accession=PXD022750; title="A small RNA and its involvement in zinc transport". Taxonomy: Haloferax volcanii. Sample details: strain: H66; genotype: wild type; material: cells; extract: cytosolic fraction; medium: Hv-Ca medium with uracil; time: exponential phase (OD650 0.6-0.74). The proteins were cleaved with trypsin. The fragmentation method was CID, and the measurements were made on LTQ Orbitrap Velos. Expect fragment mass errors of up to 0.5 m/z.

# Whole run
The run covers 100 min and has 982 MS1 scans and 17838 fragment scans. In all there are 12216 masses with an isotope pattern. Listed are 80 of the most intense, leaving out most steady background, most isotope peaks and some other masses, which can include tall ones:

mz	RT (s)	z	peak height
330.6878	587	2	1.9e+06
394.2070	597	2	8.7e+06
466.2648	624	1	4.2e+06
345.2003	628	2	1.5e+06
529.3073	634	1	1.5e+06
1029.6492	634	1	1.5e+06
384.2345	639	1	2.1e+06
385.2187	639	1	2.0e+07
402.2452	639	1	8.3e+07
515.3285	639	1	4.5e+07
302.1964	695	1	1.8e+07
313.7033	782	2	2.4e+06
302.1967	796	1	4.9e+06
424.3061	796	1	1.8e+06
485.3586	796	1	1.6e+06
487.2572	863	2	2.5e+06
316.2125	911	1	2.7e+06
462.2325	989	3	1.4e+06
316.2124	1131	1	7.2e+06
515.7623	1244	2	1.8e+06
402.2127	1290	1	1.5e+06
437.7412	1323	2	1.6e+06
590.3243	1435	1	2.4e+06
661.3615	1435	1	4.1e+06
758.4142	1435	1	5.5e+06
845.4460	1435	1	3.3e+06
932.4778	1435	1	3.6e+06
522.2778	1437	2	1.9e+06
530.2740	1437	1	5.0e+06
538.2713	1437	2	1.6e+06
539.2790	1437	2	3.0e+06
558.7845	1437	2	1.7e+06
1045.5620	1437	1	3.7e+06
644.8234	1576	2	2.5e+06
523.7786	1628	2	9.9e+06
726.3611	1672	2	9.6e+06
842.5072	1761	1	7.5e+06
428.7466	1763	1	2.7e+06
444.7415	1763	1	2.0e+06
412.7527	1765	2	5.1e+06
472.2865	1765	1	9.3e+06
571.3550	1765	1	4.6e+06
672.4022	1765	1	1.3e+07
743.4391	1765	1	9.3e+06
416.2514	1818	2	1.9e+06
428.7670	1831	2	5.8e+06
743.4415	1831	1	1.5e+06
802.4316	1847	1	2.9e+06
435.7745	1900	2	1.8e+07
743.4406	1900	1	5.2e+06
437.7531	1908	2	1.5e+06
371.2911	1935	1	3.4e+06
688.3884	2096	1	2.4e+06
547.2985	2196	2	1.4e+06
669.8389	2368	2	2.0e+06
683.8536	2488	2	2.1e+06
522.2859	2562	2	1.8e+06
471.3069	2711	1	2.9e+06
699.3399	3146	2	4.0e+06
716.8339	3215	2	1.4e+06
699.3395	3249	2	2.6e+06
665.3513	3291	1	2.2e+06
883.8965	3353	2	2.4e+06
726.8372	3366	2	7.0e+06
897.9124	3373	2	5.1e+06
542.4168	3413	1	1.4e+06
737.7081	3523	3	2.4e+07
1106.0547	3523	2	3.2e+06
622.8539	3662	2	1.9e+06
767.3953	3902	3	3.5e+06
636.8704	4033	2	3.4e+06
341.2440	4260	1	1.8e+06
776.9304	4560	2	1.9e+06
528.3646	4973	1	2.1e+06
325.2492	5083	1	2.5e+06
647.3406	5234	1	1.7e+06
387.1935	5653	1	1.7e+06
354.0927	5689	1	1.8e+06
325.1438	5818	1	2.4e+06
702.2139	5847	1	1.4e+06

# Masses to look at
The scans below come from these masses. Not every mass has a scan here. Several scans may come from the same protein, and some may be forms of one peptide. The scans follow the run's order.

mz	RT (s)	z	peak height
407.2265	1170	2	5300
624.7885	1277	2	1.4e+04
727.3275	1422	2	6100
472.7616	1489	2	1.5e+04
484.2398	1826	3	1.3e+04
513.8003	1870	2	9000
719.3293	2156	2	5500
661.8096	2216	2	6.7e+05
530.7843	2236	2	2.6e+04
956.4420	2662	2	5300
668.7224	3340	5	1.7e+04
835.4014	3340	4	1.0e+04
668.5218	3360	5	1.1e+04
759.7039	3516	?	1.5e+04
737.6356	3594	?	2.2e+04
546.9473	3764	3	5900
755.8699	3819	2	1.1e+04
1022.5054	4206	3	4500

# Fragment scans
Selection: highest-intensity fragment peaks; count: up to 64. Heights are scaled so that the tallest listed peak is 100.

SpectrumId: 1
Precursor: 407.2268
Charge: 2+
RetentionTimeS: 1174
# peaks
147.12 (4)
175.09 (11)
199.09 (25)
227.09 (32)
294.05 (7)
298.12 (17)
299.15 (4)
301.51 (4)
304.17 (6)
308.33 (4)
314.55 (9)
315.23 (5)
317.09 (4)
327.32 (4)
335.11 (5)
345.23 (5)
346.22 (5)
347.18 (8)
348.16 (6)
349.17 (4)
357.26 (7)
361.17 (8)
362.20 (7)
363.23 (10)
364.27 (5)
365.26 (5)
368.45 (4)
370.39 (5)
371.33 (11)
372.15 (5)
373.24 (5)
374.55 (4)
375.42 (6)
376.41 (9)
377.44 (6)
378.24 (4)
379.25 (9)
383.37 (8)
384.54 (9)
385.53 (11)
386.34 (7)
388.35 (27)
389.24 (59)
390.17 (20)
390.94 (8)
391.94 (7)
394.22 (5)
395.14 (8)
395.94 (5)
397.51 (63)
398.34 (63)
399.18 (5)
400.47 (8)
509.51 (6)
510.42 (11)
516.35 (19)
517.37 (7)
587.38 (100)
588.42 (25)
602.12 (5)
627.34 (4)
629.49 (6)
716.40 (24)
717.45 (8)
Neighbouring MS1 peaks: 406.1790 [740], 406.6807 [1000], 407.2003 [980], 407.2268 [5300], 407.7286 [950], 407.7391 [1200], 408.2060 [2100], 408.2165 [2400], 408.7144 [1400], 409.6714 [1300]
Rank 1: PEALVER [near certain]
Fragment annotation:
- 175.09: y1
- 304.17: y2
- 516.35: y4
- 587.38: y5
- 716.40: y6
- 227.09: b2
- 298.12: b3
- 510.42: b5
- 199.09: a2
- 398.34: parent-H2O++
- 517.37: y4 isotope
- 588.42: y5 isotope
- 717.45: y6 isotope

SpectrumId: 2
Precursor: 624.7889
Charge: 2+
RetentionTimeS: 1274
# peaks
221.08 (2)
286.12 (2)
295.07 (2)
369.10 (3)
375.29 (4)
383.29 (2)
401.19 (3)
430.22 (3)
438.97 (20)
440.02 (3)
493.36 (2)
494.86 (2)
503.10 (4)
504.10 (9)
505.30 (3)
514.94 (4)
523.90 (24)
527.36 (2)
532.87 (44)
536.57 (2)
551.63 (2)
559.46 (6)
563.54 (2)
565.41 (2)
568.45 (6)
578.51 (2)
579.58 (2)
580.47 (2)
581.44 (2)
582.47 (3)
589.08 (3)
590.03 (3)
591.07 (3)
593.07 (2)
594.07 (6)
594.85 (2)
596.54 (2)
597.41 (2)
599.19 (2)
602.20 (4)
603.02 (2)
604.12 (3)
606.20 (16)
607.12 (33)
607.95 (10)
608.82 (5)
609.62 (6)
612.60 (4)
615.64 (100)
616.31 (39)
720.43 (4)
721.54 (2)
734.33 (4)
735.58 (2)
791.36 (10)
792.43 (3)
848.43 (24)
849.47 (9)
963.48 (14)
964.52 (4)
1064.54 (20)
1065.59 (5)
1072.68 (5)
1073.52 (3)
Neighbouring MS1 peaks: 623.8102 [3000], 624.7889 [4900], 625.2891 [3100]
Rank 1: LATDGGDDETVR [near certain]
Fragment annotation:
- 375.29: y3
- 734.33: y6
- 791.36: y7
- 848.43: y8
- 963.48: y9
- 1064.54: y10
- 532.87: y10++
- 401.19: b4
- 523.90: y10-H2O++
- 383.29: b4-H2O
- 430.22: a5
- 615.64: parent-H2O++
- 792.43: y7 isotope
- 849.47: y8 isotope
- 964.52: y9 isotope
- 1065.59: y10 isotope

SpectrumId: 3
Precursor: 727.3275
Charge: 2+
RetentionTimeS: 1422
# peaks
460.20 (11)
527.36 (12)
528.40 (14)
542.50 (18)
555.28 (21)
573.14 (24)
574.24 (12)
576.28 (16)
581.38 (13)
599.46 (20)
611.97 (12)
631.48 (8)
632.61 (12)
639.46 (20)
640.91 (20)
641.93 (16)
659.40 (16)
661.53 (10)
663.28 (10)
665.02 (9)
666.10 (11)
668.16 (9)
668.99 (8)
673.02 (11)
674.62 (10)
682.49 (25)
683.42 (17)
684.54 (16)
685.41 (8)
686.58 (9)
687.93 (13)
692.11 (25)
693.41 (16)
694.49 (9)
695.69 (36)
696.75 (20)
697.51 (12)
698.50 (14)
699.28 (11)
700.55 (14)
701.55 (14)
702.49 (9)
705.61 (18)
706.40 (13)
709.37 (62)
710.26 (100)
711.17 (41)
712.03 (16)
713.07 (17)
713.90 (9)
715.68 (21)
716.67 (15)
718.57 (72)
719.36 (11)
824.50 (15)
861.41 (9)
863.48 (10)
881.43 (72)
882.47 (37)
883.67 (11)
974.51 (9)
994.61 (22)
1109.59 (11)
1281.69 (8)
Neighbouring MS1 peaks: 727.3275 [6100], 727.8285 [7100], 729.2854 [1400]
Rank 1: ATGDDLGTM[Oxidation]SDQVK [near certain]
Fragment annotation:
- 576.28: y5
- 824.50: y7
- 881.43: y8
- 994.61: y9
- 1109.59: y10
- 1281.69: y12
- 692.11: y13++
- 460.20: b5
- 573.14: b6
- 555.28: b6-H2O or y10++
- 718.57: parent-H2O++
- 882.47: y8 isotope

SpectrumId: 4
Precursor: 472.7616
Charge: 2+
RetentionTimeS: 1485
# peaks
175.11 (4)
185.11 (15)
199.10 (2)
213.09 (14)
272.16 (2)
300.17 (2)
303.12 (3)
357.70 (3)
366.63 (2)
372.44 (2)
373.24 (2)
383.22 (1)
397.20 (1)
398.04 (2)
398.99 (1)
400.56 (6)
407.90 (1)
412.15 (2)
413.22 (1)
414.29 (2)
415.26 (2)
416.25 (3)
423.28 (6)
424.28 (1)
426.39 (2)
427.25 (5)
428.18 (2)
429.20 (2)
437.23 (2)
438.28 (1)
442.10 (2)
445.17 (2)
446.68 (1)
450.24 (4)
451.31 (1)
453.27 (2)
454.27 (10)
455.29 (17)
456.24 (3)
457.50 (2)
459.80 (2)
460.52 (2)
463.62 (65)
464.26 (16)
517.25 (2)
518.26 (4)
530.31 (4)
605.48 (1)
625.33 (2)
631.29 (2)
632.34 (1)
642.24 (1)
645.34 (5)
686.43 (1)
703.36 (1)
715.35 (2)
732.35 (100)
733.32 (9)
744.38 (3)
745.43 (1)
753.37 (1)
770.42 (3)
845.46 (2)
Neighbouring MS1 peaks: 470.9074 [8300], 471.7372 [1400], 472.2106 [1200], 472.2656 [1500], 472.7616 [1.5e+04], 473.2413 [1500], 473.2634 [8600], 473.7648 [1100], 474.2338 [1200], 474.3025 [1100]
Rank 1: VLSDNLQR [near certain]
Fragment annotation:
- 175.11: y1
- 303.12: y2
- 416.25: y3
- 530.31: y4
- 645.34: y5
- 732.35: y6
- 366.63: y6++
- 845.46: y7
- 423.28: y7++
- 213.09: b2
- 300.17: b3
- 415.26: b4
- 770.42: b7
- 357.70: y6-H2O++
- 185.11: a2
- 463.62: parent-H2O++
- 733.32: y6 isotope

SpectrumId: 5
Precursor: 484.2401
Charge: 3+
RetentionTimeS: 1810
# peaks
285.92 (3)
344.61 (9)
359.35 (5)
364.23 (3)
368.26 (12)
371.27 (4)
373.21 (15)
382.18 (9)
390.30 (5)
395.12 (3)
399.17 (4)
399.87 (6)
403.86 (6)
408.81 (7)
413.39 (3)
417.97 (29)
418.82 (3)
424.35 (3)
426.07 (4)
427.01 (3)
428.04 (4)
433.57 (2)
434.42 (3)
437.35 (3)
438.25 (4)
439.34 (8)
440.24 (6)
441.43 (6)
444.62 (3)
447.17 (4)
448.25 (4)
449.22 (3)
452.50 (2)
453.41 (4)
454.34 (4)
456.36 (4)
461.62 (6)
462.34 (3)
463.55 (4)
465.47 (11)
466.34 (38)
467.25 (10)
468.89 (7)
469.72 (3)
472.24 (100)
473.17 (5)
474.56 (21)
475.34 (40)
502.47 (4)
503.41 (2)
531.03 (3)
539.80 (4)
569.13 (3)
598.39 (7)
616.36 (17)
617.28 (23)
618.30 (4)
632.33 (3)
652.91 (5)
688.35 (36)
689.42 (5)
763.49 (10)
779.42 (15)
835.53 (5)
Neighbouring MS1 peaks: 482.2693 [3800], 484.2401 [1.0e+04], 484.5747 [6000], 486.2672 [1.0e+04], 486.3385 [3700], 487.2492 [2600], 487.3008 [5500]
Rank 1: KELGSTFADEPEK [near certain]
Fragment annotation:
- 373.21: y3
- 617.28: y5
- 688.35: y6
- 344.61: y6++
- 371.27: b3
- 616.36: b6
- 763.49: b7
- 382.18: b7++
- 417.97: b8++
- 475.34: b9++
- 539.80: b10++
- 466.34: b9-H2O++
- 618.30: y5 isotope
- 689.42: y6 isotope

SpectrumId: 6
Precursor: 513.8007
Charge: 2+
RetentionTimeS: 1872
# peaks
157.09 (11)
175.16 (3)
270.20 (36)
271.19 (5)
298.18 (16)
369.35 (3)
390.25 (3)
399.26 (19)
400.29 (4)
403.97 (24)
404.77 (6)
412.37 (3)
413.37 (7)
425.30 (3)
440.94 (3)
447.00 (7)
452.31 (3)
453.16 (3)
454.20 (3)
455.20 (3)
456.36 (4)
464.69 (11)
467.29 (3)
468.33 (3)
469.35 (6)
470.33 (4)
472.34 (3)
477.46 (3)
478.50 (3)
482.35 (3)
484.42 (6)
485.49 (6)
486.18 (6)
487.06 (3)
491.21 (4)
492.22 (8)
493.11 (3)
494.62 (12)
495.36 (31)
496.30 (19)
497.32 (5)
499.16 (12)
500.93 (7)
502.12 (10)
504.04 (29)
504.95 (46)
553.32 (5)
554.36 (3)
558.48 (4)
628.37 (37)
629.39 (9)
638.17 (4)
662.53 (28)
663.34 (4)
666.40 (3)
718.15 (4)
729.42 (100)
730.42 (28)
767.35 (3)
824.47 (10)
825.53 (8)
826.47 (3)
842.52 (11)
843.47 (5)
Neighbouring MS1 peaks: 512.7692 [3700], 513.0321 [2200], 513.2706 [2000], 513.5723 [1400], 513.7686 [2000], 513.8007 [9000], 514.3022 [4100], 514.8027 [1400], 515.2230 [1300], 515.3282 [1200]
Rank 1: unidentified

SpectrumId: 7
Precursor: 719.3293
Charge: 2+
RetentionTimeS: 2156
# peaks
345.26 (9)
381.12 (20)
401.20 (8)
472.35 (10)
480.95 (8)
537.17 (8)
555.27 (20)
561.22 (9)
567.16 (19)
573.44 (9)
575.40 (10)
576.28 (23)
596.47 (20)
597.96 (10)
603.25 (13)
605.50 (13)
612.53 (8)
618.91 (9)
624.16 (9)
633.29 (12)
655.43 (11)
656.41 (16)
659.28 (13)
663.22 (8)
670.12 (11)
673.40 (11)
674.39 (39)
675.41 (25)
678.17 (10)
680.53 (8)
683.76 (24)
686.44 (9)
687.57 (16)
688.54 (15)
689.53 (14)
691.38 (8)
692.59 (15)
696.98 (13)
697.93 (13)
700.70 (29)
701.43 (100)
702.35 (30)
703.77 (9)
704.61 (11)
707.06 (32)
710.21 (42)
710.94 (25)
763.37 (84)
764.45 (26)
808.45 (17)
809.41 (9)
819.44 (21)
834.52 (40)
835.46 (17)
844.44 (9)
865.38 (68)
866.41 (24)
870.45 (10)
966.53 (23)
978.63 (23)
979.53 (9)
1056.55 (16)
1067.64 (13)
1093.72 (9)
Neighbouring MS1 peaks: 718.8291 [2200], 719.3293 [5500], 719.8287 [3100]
Against scan 3, this peptide measures about 16.00 Da lighter. Shared peaks include that scan's y5. Shifted by that mass: scan 3's y7 to 808.45, y8 to 865.38, y9 to 978.63.
Rank 1: ATGDDLGTMSDQVK [near certain]
Fragment annotation:
- 576.28: y5
- 707.06: y6
- 808.45: y7
- 865.38: y8
- 978.63: y9
- 633.29: y12++
- 345.26: b4
- 480.95: y9-H2O++
- 555.27: b6-H2O
- 710.21: parent-H2O++
- 809.41: y7 isotope
- 866.41: y8 isotope
- 979.53: y9 isotope

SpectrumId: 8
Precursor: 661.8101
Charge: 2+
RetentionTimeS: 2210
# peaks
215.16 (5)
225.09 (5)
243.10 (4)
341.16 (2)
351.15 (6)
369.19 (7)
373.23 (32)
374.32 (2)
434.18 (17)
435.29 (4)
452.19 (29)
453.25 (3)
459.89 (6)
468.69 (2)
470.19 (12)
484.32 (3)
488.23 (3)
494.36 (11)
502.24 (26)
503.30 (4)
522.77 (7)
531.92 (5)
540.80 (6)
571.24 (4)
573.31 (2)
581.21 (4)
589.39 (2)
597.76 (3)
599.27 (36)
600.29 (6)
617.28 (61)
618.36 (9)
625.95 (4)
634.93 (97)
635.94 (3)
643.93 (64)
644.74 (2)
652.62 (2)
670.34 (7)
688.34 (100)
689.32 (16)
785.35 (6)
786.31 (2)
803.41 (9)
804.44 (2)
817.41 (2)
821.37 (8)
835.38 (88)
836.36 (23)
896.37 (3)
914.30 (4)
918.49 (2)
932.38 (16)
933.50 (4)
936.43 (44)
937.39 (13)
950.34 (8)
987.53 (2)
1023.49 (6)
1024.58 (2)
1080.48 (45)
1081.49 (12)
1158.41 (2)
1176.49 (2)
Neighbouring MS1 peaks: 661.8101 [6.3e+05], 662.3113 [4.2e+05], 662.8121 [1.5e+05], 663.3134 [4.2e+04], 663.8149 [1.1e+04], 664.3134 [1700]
Against scan 5, this peptide measures about 128.09 Da lighter. Shared peaks include scan 5's y3, y5 and y6. Shifted by that mass: that scan's b3 to 243.10 (b2 here), b6 to 488.23 (b5 here).
Rank 1: ELGSTFADEPEK [near certain]
Fragment annotation:
- 373.23: y3
- 502.24: y4
- 617.28: y5
- 688.34: y6
- 835.38: y7
- 936.43: y8
- 1023.49: y9
- 1080.48: y10
- 540.80: y10++
- 243.10: b2
- 488.23: b5
- 821.37: b8
- 950.34: b9
- 484.32: y4-H2O
- 599.27: y5-H2O
- 670.34: y6-H2O
- 817.41: y7-H2O
- 225.09: b2-H2O
- 369.19: b4-H2O
- 470.19: b5-H2O
- 803.41: b8-H2O
- 932.38: b9-H2O
- 215.16: a2
- 374.32: y3 isotope
- 503.30: y4 isotope
- 618.36: y5 isotope
- 689.32: y6 isotope
- 804.44: b8-H2O isotope
- 836.36: y7 isotope
- 933.50: b9-H2O isotope
- 937.39: y8 isotope
- 1024.58: y9 isotope
- 1081.49: y10 isotope

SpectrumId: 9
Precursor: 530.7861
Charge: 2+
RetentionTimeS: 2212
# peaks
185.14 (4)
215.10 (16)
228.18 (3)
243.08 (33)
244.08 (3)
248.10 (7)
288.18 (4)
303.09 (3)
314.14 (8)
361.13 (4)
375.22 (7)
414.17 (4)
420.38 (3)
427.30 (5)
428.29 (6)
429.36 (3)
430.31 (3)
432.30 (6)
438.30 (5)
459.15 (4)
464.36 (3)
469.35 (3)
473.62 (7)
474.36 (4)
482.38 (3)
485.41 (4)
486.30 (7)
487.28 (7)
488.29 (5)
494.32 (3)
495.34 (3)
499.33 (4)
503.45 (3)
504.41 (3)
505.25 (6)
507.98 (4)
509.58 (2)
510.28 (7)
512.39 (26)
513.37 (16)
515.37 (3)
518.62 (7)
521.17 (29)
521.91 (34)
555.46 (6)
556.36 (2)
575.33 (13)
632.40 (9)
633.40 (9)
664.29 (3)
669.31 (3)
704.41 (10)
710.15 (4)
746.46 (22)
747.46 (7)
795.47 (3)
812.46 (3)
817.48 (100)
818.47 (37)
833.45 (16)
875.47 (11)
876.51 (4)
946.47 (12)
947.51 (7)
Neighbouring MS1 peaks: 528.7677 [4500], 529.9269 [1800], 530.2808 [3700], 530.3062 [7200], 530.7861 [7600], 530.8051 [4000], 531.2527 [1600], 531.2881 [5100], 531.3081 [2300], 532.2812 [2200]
Rank 1: LNEESLSIR [near certain]
Fragment annotation:
- 288.18: y2
- 375.22: y3
- 575.33: y5
- 704.41: y6
- 833.45: y7
- 228.18: b2
- 486.30: b4
- 669.31: b6-NH3
- 521.91: parent-H2O++

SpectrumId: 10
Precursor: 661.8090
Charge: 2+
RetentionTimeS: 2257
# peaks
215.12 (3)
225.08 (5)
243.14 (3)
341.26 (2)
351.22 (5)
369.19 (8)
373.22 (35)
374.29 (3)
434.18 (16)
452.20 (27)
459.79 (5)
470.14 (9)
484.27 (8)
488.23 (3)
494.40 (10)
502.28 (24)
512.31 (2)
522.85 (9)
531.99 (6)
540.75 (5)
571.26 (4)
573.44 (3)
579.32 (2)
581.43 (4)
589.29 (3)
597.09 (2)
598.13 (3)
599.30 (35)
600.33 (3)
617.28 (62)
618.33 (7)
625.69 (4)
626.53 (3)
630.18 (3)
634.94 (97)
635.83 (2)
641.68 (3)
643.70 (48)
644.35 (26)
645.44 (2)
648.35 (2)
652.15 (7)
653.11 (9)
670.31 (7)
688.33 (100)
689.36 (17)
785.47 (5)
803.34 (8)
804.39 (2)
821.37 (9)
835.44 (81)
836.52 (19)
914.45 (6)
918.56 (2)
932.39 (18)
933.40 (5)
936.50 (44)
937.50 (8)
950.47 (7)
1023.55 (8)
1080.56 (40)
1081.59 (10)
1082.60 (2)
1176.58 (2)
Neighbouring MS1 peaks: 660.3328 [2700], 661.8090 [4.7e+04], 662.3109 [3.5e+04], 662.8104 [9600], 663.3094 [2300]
The same precursor as scan 8. Recurring here: that scan's y4, y5, y6, y7, y8, y9, y10 and y10++.
Rank 1: ELGSTFADEPEK [near certain]
Fragment annotation:
- 373.22: y3
- 502.28: y4
- 617.28: y5
- 688.33: y6
- 835.44: y7
- 936.50: y8
- 1023.55: y9
- 512.31: y9++
- 1080.56: y10
- 540.75: y10++
- 243.14: b2
- 488.23: b5
- 821.37: b8
- 950.47: b9
- 484.27: y4-H2O
- 599.30: y5-H2O
- 670.31: y6-H2O
- 225.08: b2-H2O
- 369.19: b4-H2O
- 470.14: b5-H2O
- 803.34: b8-H2O
- 932.39: b9-H2O
- 215.12: a2
- 653.11: parent-H2O++
- 374.29: y3 isotope
- 618.33: y5 isotope
- 689.36: y6 isotope
- 804.39: b8-H2O isotope
- 836.52: y7 isotope
- 933.40: b9-H2O isotope
- 937.50: y8 isotope
- 1081.59: y10 isotope

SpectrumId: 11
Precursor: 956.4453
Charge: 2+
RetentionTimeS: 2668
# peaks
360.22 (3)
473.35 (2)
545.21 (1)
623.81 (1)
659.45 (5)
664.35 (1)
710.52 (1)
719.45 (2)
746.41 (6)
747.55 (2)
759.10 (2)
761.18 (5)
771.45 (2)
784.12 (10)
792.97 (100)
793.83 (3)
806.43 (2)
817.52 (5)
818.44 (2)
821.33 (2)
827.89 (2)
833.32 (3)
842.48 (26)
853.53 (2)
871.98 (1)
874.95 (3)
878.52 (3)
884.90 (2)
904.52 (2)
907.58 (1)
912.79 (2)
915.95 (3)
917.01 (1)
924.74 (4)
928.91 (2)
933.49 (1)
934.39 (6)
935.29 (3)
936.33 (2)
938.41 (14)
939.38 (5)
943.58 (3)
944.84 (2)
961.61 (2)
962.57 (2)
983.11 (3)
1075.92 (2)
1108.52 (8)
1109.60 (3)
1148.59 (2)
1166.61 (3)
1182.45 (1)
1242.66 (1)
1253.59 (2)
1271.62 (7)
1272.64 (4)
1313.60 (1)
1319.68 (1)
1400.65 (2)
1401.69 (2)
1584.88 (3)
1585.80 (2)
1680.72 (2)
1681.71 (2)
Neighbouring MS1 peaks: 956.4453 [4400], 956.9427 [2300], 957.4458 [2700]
Rank 1: IDVPSEYM[Oxidation]GSASGEIQGR [near certain]
Fragment annotation:
- 360.22: y3
- 473.35: y4
- 659.45: y6
- 746.41: y7
- 817.52: y8
- 961.61: y10
- 1108.52: y11
- 1271.62: y12
- 1584.88: y15
- 792.97: y15++
- 842.48: y16++
- 1166.61: b11
- 943.58: y10-H2O
- 784.12: y15-H2O++
- 1148.59: b11-H2O
- 747.55: y7 isotope
- 818.44: y8 isotope
- 1109.60: y11 isotope
- 1272.64: y12 isotope
- 1585.80: y15 isotope

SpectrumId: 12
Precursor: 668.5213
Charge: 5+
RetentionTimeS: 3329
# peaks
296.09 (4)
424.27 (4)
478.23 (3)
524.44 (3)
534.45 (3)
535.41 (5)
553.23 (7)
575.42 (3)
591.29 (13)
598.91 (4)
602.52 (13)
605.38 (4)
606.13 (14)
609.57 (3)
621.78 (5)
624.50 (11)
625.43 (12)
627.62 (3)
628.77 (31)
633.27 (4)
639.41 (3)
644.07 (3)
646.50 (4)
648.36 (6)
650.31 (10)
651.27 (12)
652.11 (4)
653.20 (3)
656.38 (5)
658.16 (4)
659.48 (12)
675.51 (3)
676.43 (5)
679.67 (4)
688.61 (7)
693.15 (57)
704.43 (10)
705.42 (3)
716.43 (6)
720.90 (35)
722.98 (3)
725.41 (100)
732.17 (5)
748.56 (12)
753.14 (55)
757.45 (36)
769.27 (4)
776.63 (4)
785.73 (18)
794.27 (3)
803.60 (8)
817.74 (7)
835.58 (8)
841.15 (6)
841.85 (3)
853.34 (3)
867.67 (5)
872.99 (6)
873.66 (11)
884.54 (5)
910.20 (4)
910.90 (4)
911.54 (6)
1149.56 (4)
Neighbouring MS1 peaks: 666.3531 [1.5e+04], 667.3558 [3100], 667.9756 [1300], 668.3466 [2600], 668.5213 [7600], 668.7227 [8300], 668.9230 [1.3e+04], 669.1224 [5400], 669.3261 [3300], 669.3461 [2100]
Rank 1: EALQEAGM[Oxidation]DKDTSQNVEHIHGTNILIDDTK [very likely]
Fragment annotation:
- 478.23: y4
- 591.29: y5
- 704.43: y6
- 910.20: y16++
- 867.67: b16++
- 424.27: b4-H2O
- 624.50: b6-H2O
- 625.43: b6-NH3
- 803.60: y14++ or b22+++
- 705.42: y6 isotope

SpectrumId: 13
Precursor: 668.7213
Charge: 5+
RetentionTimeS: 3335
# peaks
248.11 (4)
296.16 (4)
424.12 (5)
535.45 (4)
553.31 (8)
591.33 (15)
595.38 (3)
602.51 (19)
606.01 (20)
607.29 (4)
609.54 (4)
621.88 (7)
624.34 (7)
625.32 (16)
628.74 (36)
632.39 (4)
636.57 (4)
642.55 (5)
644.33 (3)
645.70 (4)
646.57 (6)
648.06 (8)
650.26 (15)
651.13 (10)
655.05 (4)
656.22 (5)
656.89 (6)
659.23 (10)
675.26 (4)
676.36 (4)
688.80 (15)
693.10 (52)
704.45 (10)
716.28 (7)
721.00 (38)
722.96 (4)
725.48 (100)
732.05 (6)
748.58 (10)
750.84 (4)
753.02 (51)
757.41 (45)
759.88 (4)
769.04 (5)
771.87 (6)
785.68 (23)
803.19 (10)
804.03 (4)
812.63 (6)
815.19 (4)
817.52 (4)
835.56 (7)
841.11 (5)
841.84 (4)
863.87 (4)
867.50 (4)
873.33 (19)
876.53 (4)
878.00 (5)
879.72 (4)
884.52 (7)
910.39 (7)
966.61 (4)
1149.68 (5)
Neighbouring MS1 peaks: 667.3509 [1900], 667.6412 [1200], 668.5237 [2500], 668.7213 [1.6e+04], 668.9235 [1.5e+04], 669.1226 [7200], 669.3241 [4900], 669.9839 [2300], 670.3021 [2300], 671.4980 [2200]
Rank 1: EALQEAGM[Oxidation]DKDTSQNVEHIHGTNILIDDTK with an M+1 precursor [toss-up]; alternatively EALQEAGM[Oxidation]DKDTSQNVEHIHGTN[Deamidated]ILIDDTK [long shot]; alternatively EALQEAGM[Oxidation]DKDTSQN[Deamidated]VEHIHGTNILIDDTK [long shot]
A deamidated peptide is hard to tell from a heavier isotope of the unmodified one.
Fragment annotation, taking the likeliest candidate:
- 248.11: y2
- 591.33: y5
- 704.45: y6
- 817.52: y7
- 867.50: b16++
- 553.31: b5-H2O
- 624.34: b6-H2O
- 625.32: b6-NH3

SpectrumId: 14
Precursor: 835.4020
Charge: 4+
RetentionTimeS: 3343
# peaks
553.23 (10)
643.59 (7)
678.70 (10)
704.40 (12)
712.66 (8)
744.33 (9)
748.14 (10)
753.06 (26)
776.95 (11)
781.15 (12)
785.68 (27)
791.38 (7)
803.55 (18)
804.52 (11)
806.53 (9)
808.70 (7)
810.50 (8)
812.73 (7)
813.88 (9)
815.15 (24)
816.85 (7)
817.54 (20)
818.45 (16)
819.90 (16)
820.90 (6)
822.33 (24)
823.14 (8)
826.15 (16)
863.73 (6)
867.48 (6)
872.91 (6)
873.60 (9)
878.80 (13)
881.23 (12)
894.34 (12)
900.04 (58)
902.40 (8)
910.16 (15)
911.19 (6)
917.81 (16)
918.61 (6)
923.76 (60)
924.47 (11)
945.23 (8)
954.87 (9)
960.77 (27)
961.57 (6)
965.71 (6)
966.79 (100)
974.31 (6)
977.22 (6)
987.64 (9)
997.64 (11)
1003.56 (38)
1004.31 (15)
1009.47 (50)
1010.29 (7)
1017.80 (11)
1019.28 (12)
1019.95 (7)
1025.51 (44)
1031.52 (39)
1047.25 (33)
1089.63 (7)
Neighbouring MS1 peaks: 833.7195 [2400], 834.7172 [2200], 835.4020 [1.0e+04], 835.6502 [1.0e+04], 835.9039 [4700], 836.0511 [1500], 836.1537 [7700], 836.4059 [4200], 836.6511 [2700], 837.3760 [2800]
Same neutral mass as scan 12, at another charge and at about the same time. Recurring here: that scan's b16++, y6 and y16++.
Rank 1: EALQEAGM[Oxidation]DKDTSQNVEHIHGTNILIDDTK [very likely]
Fragment annotation:
- 704.40: y6
- 817.54: y7
- 910.16: y16++
- 1017.80: y18++
- 900.04: y24+++
- 923.76: y25+++
- 966.79: y26+++
- 1009.47: y27+++
- 1047.25: y28+++
- 867.48: b16++
- 1031.52: b28+++
- 553.23: b5-H2O
- 803.55: y14++ or b22+++

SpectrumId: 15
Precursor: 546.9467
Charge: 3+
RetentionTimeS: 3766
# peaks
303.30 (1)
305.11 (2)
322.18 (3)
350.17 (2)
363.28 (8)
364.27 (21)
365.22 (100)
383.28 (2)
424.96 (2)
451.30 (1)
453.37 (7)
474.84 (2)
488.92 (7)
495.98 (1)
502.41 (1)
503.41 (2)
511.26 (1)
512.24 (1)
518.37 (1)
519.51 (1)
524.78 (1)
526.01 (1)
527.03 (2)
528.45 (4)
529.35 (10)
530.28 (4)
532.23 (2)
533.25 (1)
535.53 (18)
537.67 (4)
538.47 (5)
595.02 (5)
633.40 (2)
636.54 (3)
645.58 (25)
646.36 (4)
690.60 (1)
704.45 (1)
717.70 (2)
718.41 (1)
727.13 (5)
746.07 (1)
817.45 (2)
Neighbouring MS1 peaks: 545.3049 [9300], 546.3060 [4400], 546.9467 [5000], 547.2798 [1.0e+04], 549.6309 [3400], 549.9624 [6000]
Rank 1: WYTVIAPENFDRK [near certain]
Fragment annotation:
- 453.37: y7++
- 488.92: y8++
- 364.27: y9+++
- 595.02: y10++
- 645.58: y11++
- 727.13: y12++
- 350.17: b2
- 537.67: b9++
- 322.18: a2

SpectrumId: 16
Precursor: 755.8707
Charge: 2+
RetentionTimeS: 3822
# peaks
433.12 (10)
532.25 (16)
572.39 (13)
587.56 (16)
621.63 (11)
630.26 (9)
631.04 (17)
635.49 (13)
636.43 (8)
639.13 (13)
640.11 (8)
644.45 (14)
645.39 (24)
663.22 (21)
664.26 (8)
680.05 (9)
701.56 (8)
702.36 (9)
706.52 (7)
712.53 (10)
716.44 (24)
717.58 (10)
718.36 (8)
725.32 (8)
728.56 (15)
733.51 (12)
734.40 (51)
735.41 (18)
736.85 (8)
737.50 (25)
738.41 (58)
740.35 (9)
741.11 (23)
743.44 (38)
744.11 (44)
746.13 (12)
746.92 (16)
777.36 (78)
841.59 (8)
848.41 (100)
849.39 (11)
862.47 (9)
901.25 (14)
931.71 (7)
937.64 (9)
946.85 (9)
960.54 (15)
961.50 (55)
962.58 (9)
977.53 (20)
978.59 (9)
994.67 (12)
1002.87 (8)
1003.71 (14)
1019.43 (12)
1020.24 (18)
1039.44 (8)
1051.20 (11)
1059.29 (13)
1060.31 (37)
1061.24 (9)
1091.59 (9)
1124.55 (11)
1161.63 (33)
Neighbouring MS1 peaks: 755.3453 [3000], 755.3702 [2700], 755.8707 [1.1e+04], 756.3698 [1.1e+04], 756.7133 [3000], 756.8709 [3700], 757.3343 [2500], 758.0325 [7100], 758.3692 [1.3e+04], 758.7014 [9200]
Rank 1: WYTVIAPENFDR [near certain]
Fragment annotation:
- 777.36: y6
- 848.41: y7
- 961.50: y8
- 1161.63: y10
- 734.40: b6
- 960.54: b8
- 433.12: b3-H2O
- 532.25: b4-H2O
- 645.39: b5-H2O
- 716.44: b6-H2O
- 706.52: a6
- 746.92: parent-H2O++
- 717.58: b6-H2O isotope
- 735.41: b6 isotope
- 849.39: y7 isotope
- 962.58: y8 isotope

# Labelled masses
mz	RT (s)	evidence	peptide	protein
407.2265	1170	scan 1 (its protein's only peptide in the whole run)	PEALVER	cdd (rests on one peptide)
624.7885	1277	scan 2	LATDGGDDETVR	histidine kinase (A0A558GDD9)
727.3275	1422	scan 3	ATGDDLGTM[Oxidation]SDQVK	histidine kinase (A0A558GDD9)
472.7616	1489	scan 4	VLSDNLQR	fusA
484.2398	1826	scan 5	KELGSTFADEPEK	rps3ae
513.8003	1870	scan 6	no label	-
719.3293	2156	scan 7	ATGDDLGTMSDQVK	histidine kinase (A0A558GDD9)
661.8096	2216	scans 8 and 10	ELGSTFADEPEK	rps3ae
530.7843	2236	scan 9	LNEESLSIR	pcn
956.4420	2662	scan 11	IDVPSEYM[Oxidation]GSASGEIQGR	fusA
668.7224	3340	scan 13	EALQEAGM[Oxidation]DKDTSQNVEHIHGTNILIDDTK with an M+1 precursor (uncertain)	fusA
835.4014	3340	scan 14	EALQEAGM[Oxidation]DKDTSQNVEHIHGTNILIDDTK	fusA
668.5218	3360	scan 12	EALQEAGM[Oxidation]DKDTSQNVEHIHGTNILIDDTK	fusA
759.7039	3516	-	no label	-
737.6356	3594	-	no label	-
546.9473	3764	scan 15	WYTVIAPENFDRK	rps3ae
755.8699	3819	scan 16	WYTVIAPENFDR	rps3ae
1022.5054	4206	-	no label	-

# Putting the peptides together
- Scans 2, 3 and 7: 2 peptides of histidine kinase (FQA18_04710, A0A558GDD9). These scans cover residues 165-176 and 183-196 of its 351 residues.
- Scans 4, 11, 12, 13 and 14: 3 peptides of Elongation factor 2 (fusA, A0A558GC71). These scans cover residues 518-547, 629-646 and 697-704 of its 727 residues.
- Scans 5, 8, 10, 15 and 16: 4 peptides of Small ribosomal subunit protein eS1 (rps3ae, A0A8T5CTT4). These scans cover residues 15-39 of its 220 residues.